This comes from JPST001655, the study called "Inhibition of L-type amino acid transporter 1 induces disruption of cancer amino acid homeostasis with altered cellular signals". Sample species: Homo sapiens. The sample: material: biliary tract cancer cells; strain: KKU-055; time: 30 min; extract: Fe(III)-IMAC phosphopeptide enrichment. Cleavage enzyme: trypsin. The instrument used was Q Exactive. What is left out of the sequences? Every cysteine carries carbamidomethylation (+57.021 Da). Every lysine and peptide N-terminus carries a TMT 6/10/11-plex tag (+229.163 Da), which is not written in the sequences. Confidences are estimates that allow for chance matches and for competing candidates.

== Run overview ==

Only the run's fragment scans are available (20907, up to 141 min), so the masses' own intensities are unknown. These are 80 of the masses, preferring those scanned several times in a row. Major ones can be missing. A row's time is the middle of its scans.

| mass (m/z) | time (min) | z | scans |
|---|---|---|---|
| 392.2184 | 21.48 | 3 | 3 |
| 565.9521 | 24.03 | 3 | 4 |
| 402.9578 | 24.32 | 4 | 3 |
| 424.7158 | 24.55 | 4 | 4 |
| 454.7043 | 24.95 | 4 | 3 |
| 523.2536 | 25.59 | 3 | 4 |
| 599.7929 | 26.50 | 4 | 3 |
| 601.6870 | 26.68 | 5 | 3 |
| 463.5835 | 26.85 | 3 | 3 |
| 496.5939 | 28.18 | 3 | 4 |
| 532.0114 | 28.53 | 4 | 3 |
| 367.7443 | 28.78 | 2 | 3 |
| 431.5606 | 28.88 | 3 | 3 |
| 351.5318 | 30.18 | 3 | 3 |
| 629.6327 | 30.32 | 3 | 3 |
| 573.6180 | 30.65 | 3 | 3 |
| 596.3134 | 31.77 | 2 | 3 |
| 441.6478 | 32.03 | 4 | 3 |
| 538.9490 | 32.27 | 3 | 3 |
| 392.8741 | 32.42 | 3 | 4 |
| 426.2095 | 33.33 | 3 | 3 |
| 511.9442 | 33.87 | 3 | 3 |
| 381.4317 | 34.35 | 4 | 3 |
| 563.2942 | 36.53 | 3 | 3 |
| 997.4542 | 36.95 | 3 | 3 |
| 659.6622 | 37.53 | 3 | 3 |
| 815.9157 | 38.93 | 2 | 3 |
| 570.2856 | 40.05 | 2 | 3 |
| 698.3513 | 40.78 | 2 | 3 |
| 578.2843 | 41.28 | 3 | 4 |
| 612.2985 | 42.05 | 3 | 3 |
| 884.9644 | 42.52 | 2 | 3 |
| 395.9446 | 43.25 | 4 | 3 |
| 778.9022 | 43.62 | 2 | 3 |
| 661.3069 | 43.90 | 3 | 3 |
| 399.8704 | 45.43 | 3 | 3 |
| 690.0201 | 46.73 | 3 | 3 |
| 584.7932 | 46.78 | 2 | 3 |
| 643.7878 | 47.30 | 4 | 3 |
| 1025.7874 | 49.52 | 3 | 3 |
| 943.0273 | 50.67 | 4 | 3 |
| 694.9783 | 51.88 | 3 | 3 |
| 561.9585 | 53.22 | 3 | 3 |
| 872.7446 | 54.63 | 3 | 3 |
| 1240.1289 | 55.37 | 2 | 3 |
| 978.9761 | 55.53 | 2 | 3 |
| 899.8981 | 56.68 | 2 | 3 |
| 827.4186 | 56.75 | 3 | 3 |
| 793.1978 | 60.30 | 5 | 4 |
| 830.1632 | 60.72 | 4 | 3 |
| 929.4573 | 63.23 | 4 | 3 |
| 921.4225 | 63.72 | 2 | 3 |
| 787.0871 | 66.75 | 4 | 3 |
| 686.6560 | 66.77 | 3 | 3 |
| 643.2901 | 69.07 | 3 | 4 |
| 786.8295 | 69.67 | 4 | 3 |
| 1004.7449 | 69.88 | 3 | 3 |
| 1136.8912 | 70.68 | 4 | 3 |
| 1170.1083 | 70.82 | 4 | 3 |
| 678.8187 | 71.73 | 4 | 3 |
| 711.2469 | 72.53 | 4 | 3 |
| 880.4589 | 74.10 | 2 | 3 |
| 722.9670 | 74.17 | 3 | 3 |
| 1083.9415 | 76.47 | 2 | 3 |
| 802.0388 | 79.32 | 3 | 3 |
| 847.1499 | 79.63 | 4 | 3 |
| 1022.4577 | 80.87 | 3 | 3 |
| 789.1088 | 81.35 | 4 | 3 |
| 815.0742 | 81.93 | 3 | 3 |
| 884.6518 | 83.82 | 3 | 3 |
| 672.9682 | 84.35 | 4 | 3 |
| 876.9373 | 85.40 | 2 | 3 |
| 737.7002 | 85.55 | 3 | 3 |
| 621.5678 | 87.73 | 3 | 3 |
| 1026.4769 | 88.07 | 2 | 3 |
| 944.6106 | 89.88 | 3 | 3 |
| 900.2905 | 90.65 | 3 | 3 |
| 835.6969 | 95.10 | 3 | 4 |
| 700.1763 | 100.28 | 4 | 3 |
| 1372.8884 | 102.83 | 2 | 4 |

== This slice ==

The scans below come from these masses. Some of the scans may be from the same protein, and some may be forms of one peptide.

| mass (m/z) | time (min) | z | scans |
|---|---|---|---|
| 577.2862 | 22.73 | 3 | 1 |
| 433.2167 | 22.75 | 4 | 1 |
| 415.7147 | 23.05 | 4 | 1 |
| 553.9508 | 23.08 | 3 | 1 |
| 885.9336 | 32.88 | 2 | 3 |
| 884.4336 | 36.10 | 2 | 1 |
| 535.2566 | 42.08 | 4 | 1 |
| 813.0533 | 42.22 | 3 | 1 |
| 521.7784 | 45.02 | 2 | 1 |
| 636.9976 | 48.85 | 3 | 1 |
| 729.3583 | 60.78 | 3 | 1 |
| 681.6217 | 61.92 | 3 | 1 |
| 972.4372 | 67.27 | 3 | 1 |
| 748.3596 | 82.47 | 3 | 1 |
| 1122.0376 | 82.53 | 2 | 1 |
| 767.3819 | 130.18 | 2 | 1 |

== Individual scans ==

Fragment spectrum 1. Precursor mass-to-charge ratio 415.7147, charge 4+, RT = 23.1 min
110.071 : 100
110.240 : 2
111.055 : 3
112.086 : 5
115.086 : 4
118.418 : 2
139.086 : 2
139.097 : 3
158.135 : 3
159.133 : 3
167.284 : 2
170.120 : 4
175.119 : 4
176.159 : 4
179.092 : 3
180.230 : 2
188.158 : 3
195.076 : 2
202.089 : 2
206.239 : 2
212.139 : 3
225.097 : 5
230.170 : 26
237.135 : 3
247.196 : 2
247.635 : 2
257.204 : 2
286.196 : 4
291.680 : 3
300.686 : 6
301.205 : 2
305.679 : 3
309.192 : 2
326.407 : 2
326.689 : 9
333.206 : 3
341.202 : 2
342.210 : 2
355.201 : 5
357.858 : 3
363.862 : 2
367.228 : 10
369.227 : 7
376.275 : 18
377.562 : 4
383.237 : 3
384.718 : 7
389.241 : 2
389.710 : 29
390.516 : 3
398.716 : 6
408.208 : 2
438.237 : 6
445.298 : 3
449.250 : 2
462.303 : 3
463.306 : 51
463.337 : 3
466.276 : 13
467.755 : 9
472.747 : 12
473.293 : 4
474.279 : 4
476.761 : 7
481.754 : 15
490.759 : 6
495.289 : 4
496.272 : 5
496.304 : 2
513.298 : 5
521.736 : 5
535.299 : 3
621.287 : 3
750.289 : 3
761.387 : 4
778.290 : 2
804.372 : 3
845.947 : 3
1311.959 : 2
Fragment assignments: y1 = 376.275; y2 = 463.306; y3++ = 300.686; b1 = 367.228; b2 = 496.272; b3++ = 326.689; b4++ = 355.201; b4+++ = 237.135; y2-H2O = 445.298; y3-H2O++ = 291.680; b5-H3PO4++ = 389.710; b6-H3PO4++ = 438.237; b7-H3PO4++ = 481.754; b7-H2O++ = 521.736; SH internal = 225.097; immonium H = 110.071; immonium R-NH3 = 112.086; whole tag = 230.170
Top hit: HERGS[+79.9663]PSHSK - good
Protein: Mediator of RNA polymerase II transcription subunit 1 (MED1, Q15648)

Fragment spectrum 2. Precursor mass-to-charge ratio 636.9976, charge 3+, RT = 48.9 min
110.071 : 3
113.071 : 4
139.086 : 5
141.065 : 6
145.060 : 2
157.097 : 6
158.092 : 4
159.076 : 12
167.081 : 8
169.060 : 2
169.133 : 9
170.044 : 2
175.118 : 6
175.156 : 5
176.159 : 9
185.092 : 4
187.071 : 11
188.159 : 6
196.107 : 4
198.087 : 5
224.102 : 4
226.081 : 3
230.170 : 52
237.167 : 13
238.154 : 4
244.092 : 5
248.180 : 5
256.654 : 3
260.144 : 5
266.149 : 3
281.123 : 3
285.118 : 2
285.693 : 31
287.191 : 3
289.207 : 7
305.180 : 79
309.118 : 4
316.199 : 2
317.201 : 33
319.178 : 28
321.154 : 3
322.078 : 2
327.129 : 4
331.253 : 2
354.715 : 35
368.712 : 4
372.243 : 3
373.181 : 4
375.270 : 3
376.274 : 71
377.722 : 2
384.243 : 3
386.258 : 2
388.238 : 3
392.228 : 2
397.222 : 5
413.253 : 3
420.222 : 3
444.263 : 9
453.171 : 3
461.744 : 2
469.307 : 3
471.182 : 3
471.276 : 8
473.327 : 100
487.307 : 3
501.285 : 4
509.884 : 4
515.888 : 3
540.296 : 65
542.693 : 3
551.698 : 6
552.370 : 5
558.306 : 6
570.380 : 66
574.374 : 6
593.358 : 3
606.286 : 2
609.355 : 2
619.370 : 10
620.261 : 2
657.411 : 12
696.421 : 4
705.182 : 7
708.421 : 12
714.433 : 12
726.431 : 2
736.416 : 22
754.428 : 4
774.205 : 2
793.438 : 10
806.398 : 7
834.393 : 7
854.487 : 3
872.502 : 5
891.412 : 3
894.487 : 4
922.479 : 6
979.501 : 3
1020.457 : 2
Fragment assignments: y1 = 376.274; y2 = 473.327; y2++ = 237.167; y3 = 570.380; y3++ = 285.693; b1 = 287.191; b2 = 384.243; b6 = 754.428; y3-H2O = 552.370; b6-H2O = 736.416; a6 = 726.431; whole tag = 230.170
Top hit: GPGAELDVQY[+79.9663]PPK - good
Protein: B-cell receptor CD22 (CD22, P20273)

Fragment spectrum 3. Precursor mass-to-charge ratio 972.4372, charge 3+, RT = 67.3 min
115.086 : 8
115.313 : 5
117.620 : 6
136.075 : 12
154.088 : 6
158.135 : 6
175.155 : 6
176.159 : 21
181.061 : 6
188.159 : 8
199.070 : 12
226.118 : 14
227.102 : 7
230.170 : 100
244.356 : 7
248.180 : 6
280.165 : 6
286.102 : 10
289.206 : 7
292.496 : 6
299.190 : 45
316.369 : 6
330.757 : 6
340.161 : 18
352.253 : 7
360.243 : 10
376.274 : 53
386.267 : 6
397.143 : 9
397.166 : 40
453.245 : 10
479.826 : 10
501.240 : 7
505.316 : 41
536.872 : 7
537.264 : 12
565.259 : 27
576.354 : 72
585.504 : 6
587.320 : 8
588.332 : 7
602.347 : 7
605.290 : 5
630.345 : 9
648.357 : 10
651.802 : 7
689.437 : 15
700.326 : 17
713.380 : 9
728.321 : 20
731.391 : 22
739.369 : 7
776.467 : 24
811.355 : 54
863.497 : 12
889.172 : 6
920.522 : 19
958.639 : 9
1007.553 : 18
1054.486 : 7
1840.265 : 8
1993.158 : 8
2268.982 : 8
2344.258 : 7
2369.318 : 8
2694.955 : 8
Fragment assignments: y1 = 376.274; y2 = 505.316; y3 = 576.354; y4 = 689.437; y5 = 776.467; y6 = 863.497; y7 = 920.522; y8 = 1007.553; b1 = 397.166; b3 = 565.259; b4 = 728.321; b7 = 1054.486; y3-NH3++ = 280.165; b4-H3PO4 = 630.345; b5-H3PO4 = 731.391; b5-H2O = 811.355; a3 = 537.264; a4 = 700.326; PQ internal = 226.118; PQN internal = 340.161; PQNL internal = 453.245; immonium Y = 136.075; whole tag = 230.170
Top hit: S[+79.9663]PAYTPQNLDS[+79.9663]ESESGSSIAEK - tentative; else S[+79.9663]PAYTPQNLDSES[+79.9663]ESGSSIAEK - speculative; else S[+79.9663]PAYT[+79.9663]PQNLDSESESGSSIAEK - speculative
Too few site-determining ions to place the modification firmly.
Protein: Mediator of RNA polymerase II transcription subunit 1 (MED1, Q15648)

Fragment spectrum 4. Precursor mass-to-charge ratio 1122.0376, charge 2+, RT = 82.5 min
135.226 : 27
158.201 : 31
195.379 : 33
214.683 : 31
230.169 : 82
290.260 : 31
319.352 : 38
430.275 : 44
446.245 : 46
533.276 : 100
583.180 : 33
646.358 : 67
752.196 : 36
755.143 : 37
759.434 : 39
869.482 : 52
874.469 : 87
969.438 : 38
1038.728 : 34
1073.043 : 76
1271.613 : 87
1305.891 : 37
Fragment assignments: y4 = 430.275; b2 = 446.245; b3 = 533.276; b4 = 646.358; b5 = 759.434; b6 = 874.469; y8-H3PO4 = 869.482; y12-H3PO4 = 1271.613; precursor-H3PO4++ = 1073.043; whole tag = 230.169
Top hit: SESLIDASEDS[+79.9663]QLEAAIR - good
Protein: UBX domain-containing protein 7 (UBXN7, O94888)

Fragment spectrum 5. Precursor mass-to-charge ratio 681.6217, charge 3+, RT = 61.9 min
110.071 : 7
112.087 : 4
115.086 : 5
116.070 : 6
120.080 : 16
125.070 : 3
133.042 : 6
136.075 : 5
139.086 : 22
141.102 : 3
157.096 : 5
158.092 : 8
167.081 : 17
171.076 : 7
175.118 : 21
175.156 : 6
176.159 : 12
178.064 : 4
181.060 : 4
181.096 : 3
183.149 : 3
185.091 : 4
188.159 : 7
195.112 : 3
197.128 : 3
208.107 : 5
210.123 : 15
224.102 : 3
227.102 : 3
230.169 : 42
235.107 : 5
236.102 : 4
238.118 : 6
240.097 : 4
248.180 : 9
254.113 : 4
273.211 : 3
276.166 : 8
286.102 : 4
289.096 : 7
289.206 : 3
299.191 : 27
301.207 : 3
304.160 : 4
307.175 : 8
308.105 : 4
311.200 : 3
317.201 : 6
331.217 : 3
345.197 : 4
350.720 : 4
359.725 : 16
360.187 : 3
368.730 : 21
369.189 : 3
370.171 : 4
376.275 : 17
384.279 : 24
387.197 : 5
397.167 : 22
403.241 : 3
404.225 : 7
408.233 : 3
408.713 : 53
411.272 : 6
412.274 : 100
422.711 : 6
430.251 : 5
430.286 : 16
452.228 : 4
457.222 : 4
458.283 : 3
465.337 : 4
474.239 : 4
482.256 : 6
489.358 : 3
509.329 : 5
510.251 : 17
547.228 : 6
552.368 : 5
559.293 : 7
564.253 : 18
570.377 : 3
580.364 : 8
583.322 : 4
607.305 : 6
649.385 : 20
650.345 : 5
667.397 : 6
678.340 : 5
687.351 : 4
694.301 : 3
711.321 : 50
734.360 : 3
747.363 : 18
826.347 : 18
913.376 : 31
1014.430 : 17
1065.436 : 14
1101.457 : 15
Fragment assignments: y1 = 175.118; y2 = 276.166; y3 = 404.225; y4 = 564.253; y5 = 711.321; y6 = 826.347; y7 = 913.376; y8 = 1014.430; y9 = 1101.457; b1 = 397.167; b2 = 510.251; b3 = 607.305; b4 = 678.340; y1-NH3 = 158.092; y3-NH3 = 387.197; y4-NH3 = 547.228; y5-NH3 = 694.301; b2-H3PO4 = 412.274; b3-H3PO4 = 509.329; b4-H3PO4 = 580.364; b5-H3PO4 = 747.363; a2 = 482.256; a4 = 650.345; PS-CO internal = 157.096; PS-H2O internal = 167.081; PS internal = 185.091; CQ internal = 289.096; FC internal = 308.105; immonium R-NH3 = 112.087; immonium F = 120.080; immonium C(cam) = 133.042; whole tag = 230.169
Top hit: S[+79.9663]LPAS[+79.9663]PSTSDFCQTR - firm
Protein: Afadin- and alpha-actinin-binding protein (SSX2IP, Q9Y2D8)

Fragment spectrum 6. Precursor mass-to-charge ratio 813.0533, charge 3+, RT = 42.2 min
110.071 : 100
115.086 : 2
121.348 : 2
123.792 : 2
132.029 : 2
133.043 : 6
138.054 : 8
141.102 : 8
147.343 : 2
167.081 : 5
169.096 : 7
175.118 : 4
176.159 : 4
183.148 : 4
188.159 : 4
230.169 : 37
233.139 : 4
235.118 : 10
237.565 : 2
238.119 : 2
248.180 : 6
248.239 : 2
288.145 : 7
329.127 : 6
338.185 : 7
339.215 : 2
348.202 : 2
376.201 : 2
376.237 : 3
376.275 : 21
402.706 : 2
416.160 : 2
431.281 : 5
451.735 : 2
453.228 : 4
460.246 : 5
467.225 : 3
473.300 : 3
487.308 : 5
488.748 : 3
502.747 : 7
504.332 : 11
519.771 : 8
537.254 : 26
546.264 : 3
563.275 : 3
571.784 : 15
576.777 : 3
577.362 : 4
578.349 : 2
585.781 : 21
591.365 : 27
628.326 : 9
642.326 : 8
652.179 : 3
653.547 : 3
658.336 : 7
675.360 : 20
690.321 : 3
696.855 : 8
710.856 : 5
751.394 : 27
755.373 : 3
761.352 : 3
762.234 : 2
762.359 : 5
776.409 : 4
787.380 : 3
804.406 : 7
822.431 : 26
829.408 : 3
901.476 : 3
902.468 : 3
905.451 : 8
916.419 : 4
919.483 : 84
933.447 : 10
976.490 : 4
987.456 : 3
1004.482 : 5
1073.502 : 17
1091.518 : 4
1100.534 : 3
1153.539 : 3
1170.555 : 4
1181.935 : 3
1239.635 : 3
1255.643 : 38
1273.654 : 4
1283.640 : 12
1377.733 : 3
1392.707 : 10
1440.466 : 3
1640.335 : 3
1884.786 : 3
Fragment assignments: y1 = 376.275; y2 = 504.332; y3 = 591.365; y4 = 751.394; y4++ = 376.201; y5 = 822.431; y6 = 919.483; y6++ = 460.246; b2 = 473.300; b4 = 675.360; b4++ = 338.185; b5 = 804.406; b5++ = 402.706; b6 = 933.447; b6++ = 467.225; b7 = 1004.482; b7++ = 502.747; y2-NH3 = 487.308; y6-H2O = 901.476; y6-NH3++ = 451.735; y7-H2O++ = 519.771; b4-NH3 = 658.336; b5-NH3 = 787.380; b6-NH3 = 916.419; b7-NH3 = 987.456; b8-H3PO4 = 1073.502; b8-H3PO4++ = 537.254; b9-H3PO4 = 1170.555; b9-H3PO4++ = 585.781; b10-H3PO4 = 1283.640; b10-H3PO4++ = 642.326; b11-H3PO4++ = 710.856; a5 = 776.409; a6 = 905.451; a7 = 976.490; PA-CO internal = 141.102; PA internal = 169.096; HP internal = 235.118; PAC internal = 329.127; PLH internal = 348.202; PACS internal = 416.160; immonium H = 110.071; immonium C(cam) = 133.043; whole tag = 230.169
Top hit: SRSDEEAS[+79.9663]PLHPACSQK - firm
Protein: Pleckstrin homology domain-containing family M member 2 (PLEKHM2, Q8IWE5)

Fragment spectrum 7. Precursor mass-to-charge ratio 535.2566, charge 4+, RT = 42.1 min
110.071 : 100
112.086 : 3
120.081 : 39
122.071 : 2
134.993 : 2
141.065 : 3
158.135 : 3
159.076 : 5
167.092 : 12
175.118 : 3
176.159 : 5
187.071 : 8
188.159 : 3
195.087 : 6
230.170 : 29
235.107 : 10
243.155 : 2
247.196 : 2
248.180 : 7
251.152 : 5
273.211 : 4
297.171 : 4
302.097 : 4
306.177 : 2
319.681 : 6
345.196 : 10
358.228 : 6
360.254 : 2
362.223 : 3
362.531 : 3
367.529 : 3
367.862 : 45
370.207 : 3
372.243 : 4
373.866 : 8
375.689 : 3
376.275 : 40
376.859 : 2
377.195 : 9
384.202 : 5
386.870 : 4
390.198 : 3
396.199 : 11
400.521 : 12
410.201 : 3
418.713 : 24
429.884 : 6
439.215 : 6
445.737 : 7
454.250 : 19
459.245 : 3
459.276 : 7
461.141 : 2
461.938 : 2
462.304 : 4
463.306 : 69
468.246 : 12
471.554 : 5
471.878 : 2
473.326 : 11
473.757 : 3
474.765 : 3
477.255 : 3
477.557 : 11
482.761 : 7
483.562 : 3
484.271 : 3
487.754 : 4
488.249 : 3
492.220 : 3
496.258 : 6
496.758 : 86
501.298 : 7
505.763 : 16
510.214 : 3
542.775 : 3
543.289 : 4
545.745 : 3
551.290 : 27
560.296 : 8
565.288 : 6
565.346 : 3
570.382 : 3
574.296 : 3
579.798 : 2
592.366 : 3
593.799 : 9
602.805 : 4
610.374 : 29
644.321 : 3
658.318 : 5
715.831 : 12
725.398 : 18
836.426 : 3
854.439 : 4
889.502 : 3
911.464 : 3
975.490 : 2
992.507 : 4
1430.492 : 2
Fragment assignments: y1 = 376.275; y2 = 463.306; y3 = 610.374; y4 = 725.398; y5 = 854.439; y6 = 911.464; y9++ = 602.805; b1 = 345.196; b2 = 501.298; b2++ = 251.152; b3++ = 319.681; b4++ = 384.202; b7++ = 545.745; b10+++ = 471.878; b11+++ = 510.214; y3-H2O = 592.366; b2-NH3 = 484.271; b4-NH3++ = 375.689; b5-H3PO4 = 836.426; b5-H3PO4++ = 418.713; b6-H3PO4++ = 468.246; b7-H3PO4 = 992.507; b7-H3PO4++ = 496.758; b8-H3PO4++ = 565.288; b9-H3PO4++ = 593.799; b10-H3PO4++ = 658.318; b11-H3PO4++ = 715.831; GE-CO internal = 159.076; GH-CO internal = 167.092; GE internal = 187.071; GH internal = 195.087; FS internal = 235.107; GED internal = 302.097; immonium H = 110.071; immonium R-NH3 = 112.086; immonium F = 120.081; whole tag = 230.170
Top hit: DRHES[+79.9663]VGHGEDFSK - firm
Protein: Mediator of RNA polymerase II transcription subunit 1 (MED1, Q15648)

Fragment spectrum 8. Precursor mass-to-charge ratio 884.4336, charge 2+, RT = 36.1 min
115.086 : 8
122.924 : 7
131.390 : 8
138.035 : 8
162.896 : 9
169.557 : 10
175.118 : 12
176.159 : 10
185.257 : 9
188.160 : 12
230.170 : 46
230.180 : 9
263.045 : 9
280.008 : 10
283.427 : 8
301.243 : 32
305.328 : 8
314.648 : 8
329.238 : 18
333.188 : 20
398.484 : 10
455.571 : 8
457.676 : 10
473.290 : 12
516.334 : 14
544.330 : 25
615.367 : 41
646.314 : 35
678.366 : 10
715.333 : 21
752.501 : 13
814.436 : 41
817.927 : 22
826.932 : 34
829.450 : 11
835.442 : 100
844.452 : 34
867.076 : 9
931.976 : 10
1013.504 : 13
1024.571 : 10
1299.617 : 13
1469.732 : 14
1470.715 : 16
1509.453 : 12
Fragment assignments: y1 = 175.118; y3 = 333.188; y6 = 646.314; b1 = 329.238; b3 = 473.290; b4 = 544.330; b5 = 615.367; y7-H3PO4 = 715.333; b9-H3PO4 = 1024.571; a1 = 301.243; a4 = 516.334; precursor-H3PO4++ = 835.442; whole tag = 230.170
Top hit: VGSAAPSRS[+79.9663]PSETGR - good; else VGSAAPS[+79.9663]RSPSETGR - speculative
Too few site-determining ions to place the modification firmly.
Protein: Protein FAM8A1 (FAM8A1, Q9UBU6)

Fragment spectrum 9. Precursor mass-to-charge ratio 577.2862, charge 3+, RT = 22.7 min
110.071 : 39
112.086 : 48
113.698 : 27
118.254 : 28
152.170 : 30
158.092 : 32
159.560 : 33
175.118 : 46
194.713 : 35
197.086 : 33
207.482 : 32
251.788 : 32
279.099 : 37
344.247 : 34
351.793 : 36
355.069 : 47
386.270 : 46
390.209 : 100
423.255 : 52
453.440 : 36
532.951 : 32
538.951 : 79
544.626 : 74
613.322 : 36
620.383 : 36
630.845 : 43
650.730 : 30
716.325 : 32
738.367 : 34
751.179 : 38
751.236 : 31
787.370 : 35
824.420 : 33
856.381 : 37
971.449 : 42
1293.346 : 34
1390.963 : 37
Fragment assignments: y1 = 175.118; y4 = 390.209; y8 = 716.325; y9 = 787.370; b1 = 386.270; y1-NH3 = 158.092; y10-H3PO4 = 856.381; b5-H3PO4++ = 423.255; precursor-H3PO4+++ = 544.626; immonium H = 110.071; immonium R-NH3 = 112.086
Top hit: RHRPS[+79.9663]AGGPDSAGR - firm
Protein: 1-phosphatidylinositol 4,5-bisphosphate phosphodiesterase beta-3 (PLCB3, Q01970)

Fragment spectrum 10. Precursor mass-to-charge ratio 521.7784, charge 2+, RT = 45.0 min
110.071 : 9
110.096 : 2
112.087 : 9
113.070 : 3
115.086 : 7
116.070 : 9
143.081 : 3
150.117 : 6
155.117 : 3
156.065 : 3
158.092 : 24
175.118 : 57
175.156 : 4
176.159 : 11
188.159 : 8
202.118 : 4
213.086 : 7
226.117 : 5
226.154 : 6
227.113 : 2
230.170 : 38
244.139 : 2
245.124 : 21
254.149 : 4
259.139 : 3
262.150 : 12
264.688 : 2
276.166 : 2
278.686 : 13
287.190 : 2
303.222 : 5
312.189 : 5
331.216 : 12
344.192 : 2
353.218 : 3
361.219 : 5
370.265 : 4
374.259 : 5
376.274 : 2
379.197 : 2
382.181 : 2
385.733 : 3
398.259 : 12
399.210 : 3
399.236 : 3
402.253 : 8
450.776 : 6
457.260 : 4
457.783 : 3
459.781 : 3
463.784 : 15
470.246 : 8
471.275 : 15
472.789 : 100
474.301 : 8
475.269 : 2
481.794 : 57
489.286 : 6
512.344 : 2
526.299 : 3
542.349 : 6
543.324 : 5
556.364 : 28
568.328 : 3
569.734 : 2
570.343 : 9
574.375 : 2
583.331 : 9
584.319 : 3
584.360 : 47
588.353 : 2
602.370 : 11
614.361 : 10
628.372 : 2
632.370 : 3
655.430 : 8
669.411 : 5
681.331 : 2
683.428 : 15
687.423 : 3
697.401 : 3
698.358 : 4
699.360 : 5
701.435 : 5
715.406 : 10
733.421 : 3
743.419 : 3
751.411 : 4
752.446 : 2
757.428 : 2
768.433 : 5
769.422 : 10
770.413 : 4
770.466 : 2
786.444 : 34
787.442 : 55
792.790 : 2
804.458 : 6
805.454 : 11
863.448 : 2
Fragment assignments: y1 = 175.118; y2 = 262.150; y3 = 361.219; y4 = 474.301; b1 = 331.216; b2 = 402.253; y1-NH3 = 158.092; y2-H2O = 244.139; y2-NH3 = 245.124; y3-NH3 = 344.192; y5-H3PO4 = 543.324; y6-H3PO4 = 614.361; b3-H3PO4 = 471.275; b4-H3PO4 = 584.360; b5-H3PO4 = 683.428; b6-H3PO4 = 770.466; a1 = 303.222; a2 = 374.259; precursor-H3PO4++ = 472.789; immonium R-NH3 = 112.087; whole tag = 230.170
Top hit: TAS[+79.9663]LVSR - firm
Protein: Serine/threonine-protein kinase TAO2 (TAOK2, Q9UL54) (or a close relative)

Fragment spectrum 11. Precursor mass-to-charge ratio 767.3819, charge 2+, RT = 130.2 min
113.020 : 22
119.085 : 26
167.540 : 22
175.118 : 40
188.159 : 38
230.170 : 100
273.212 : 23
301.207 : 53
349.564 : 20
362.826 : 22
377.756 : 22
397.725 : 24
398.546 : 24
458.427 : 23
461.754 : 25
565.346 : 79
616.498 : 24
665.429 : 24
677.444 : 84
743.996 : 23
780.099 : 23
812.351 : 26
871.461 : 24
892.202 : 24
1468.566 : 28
Fragment assignments: no assignments
Top hit: unknown

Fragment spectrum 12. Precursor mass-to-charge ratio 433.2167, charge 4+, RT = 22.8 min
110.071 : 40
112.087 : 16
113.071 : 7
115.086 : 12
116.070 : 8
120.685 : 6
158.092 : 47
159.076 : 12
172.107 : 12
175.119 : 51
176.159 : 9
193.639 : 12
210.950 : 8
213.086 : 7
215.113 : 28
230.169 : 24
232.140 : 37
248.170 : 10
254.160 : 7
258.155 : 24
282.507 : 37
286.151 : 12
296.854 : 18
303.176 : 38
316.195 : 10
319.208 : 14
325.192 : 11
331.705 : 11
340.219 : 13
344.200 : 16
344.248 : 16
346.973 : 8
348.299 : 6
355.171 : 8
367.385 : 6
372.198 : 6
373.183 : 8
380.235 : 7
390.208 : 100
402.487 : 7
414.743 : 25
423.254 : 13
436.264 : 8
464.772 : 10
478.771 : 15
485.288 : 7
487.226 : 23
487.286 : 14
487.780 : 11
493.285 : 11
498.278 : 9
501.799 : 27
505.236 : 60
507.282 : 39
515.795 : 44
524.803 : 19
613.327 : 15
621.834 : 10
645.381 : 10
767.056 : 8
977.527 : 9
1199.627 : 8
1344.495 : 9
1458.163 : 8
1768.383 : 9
Fragment assignments: y1 = 175.119; y2 = 232.140; y3 = 303.176; y4 = 390.208; y5 = 505.236; b1++ = 193.639; b3++ = 340.219; y1-NH3 = 158.092; y2-NH3 = 215.113; y3-NH3 = 286.151; y4-H2O = 372.198; y4-NH3 = 373.183; y5-H2O = 487.226; b3-NH3++ = 331.705; b4-NH3++ = 380.235; b5-H3PO4++ = 423.254; b7-H3PO4++ = 487.286; b8-H3PO4++ = 515.795; b10-H3PO4++ = 621.834; SA internal = 159.076; PD internal = 213.086; RP internal = 254.160; immonium H = 110.071; immonium R-NH3 = 112.087; whole tag = 230.169
Top hit: RHRPS[+79.9663]AGGPDSAGR - firm
Protein: 1-phosphatidylinositol 4,5-bisphosphate phosphodiesterase beta-3 (PLCB3, Q01970)

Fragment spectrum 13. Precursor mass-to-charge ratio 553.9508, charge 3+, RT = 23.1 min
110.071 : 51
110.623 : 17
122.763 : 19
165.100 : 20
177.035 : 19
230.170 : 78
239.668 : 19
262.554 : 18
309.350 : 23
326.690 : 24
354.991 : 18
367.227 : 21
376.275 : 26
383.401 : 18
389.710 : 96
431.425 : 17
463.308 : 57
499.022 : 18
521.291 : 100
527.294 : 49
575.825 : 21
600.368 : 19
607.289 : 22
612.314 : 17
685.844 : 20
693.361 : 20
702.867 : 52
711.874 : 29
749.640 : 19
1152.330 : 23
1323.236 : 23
Same neutral mass as scan 1, in a different charge state and at about the same time. The peaks in common include that scan's b1, b3++, y1 and y2.
Fragment assignments: y1 = 376.275; y2 = 463.308; y3 = 600.368; b1 = 367.227; b3++ = 326.690; b5-H3PO4++ = 389.710; precursor-H3PO4+++ = 521.291; immonium H = 110.071; whole tag = 230.170
Top hit: HERGS[+79.9663]PSHSK - firm
Protein: Mediator of RNA polymerase II transcription subunit 1 (MED1, Q15648)

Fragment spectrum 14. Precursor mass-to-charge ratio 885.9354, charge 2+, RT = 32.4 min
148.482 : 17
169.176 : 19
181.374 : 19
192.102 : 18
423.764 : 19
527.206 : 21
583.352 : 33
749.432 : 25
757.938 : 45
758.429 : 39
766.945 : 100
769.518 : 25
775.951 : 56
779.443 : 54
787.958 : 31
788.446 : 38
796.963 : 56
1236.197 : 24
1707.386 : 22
Fragment assignments: no assignments
Top hit: no peptide assigned

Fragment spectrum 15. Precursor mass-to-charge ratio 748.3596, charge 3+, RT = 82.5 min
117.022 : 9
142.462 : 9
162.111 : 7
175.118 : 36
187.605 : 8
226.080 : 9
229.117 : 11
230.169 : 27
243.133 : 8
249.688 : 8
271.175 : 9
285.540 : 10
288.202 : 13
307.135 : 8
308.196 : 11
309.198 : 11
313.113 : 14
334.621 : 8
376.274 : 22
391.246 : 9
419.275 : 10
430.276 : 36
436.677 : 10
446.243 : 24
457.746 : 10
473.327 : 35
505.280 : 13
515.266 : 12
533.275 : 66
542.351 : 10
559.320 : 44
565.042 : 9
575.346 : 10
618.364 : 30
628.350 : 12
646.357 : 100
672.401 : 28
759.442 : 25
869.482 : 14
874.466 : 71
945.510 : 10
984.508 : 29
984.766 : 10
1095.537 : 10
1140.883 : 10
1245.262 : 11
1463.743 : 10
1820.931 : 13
The same neutral mass as scan 4, in a different charge state and at about the same time. The peaks in common include scan 4's b2, b3, b4, b5, b6 and y4.
Fragment assignments: y1 = 175.118; y2 = 288.202; y4 = 430.276; y5 = 559.320; y6 = 672.401; b2 = 446.243; b3 = 533.275; b4 = 646.357; b5 = 759.442; b6 = 874.466; b7 = 945.510; y2-NH3 = 271.175; y8-H3PO4 = 869.482; y9-H3PO4 = 984.508; b3-H2O = 515.266; b4-H2O = 628.350; a3 = 505.280; a4 = 618.364; ID internal = 229.117; LE internal = 243.133; whole tag = 230.169
Top hit: SESLIDASEDS[+79.9663]QLEAAIR - firm
Protein: UBX domain-containing protein 7 (UBXN7, O94888)

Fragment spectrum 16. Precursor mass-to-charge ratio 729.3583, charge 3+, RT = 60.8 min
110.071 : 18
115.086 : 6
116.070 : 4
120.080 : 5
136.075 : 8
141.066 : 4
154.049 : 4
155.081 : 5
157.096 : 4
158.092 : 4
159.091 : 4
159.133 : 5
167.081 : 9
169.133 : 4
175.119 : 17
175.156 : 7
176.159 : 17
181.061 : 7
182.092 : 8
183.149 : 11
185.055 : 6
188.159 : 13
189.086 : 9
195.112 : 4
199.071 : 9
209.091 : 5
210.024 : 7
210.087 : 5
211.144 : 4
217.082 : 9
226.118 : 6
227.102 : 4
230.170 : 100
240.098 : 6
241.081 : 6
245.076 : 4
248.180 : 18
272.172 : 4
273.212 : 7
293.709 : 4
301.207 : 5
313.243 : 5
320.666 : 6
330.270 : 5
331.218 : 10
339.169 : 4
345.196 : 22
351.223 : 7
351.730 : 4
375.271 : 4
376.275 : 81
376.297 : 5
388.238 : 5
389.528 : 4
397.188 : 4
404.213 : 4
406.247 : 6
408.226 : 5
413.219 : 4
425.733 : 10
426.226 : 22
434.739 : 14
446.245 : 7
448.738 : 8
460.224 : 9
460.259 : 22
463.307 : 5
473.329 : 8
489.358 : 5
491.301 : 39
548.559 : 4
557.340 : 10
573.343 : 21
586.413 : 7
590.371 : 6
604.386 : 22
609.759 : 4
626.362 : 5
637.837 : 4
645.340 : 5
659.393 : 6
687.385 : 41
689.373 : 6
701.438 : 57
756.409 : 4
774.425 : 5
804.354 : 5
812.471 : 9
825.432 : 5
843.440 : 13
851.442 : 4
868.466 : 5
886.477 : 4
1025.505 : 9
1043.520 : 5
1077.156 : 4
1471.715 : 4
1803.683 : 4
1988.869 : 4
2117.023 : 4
Fragment assignments: y1 = 376.275; y2 = 491.301; y3 = 604.386; y4 = 701.438; y4++ = 351.223; b1 = 331.218; b2 = 460.259; b3 = 573.343; b4 = 687.385; b5 = 774.425; y5-NH3 = 812.471; y5-H2O++ = 406.247; b5-H2O = 756.409; b6-H3PO4 = 843.440; b8-H3PO4 = 1043.520; a4 = 659.393; whole tag = 230.170
Top hit: TELNSS[+79.9663]AESEQPLDK - good; else TELNSSAES[+79.9663]EQPLDK - speculative; else TELNS[+79.9663]SAESEQPLDK - speculative
Too few site-determining ions to place the modification firmly.
Protein: PAX3- and PAX7-binding protein 1 (PAXBP1, Q9Y5B6)

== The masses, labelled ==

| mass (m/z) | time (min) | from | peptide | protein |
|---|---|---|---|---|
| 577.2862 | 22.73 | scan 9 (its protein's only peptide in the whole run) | RHRPS[+79.9663]AGGPDSAGR | PLCB3 (rests on one peptide) |
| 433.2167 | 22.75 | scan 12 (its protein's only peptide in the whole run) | RHRPS[+79.9663]AGGPDSAGR | PLCB3 (rests on one peptide) |
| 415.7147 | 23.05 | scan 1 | HERGS[+79.9663]PSHSK | MED1 |
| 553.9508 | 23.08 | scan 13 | HERGS[+79.9663]PSHSK | MED1 |
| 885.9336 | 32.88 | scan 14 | unknown | - |
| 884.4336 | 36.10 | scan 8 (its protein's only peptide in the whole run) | VGSAAPSRS[+79.9663]PSETGR (site uncertain) | FAM8A1 (rests on one peptide) |
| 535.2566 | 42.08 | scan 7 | DRHES[+79.9663]VGHGEDFSK | MED1 |
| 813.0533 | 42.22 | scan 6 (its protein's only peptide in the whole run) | SRSDEEAS[+79.9663]PLHPACSQK | PLEKHM2 (rests on one peptide) |
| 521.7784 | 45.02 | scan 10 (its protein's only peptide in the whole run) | TAS[+79.9663]LVSR | TAOK2 (or a close relative) (rests on one peptide) |
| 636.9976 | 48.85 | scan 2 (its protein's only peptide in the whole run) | GPGAELDVQY[+79.9663]PPK | CD22 (rests on one peptide) |
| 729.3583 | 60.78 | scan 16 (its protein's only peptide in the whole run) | TELNSS[+79.9663]AESEQPLDK (site uncertain) | PAXBP1 (rests on one peptide) |
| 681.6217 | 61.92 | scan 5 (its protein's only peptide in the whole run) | S[+79.9663]LPAS[+79.9663]PSTSDFCQTR | SSX2IP (rests on one peptide) |
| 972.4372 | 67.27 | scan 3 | S[+79.9663]PAYTPQNLDS[+79.9663]ESESGSSIAEK (site uncertain) | MED1 |
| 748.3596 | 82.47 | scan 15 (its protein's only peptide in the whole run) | SESLIDASEDS[+79.9663]QLEAAIR | UBXN7 (rests on one peptide) |
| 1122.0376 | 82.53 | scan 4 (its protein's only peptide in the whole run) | SESLIDASEDS[+79.9663]QLEAAIR | UBXN7 (rests on one peptide) |
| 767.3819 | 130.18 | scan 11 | unknown | - |

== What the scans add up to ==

- Scans 1, 3, 7 and 13: 3 peptides of Mediator of RNA polymerase II transcription subunit 1 (MED1, Q15648). These scans cover residues 584-597 and 1443-1474 of its 1581 residues.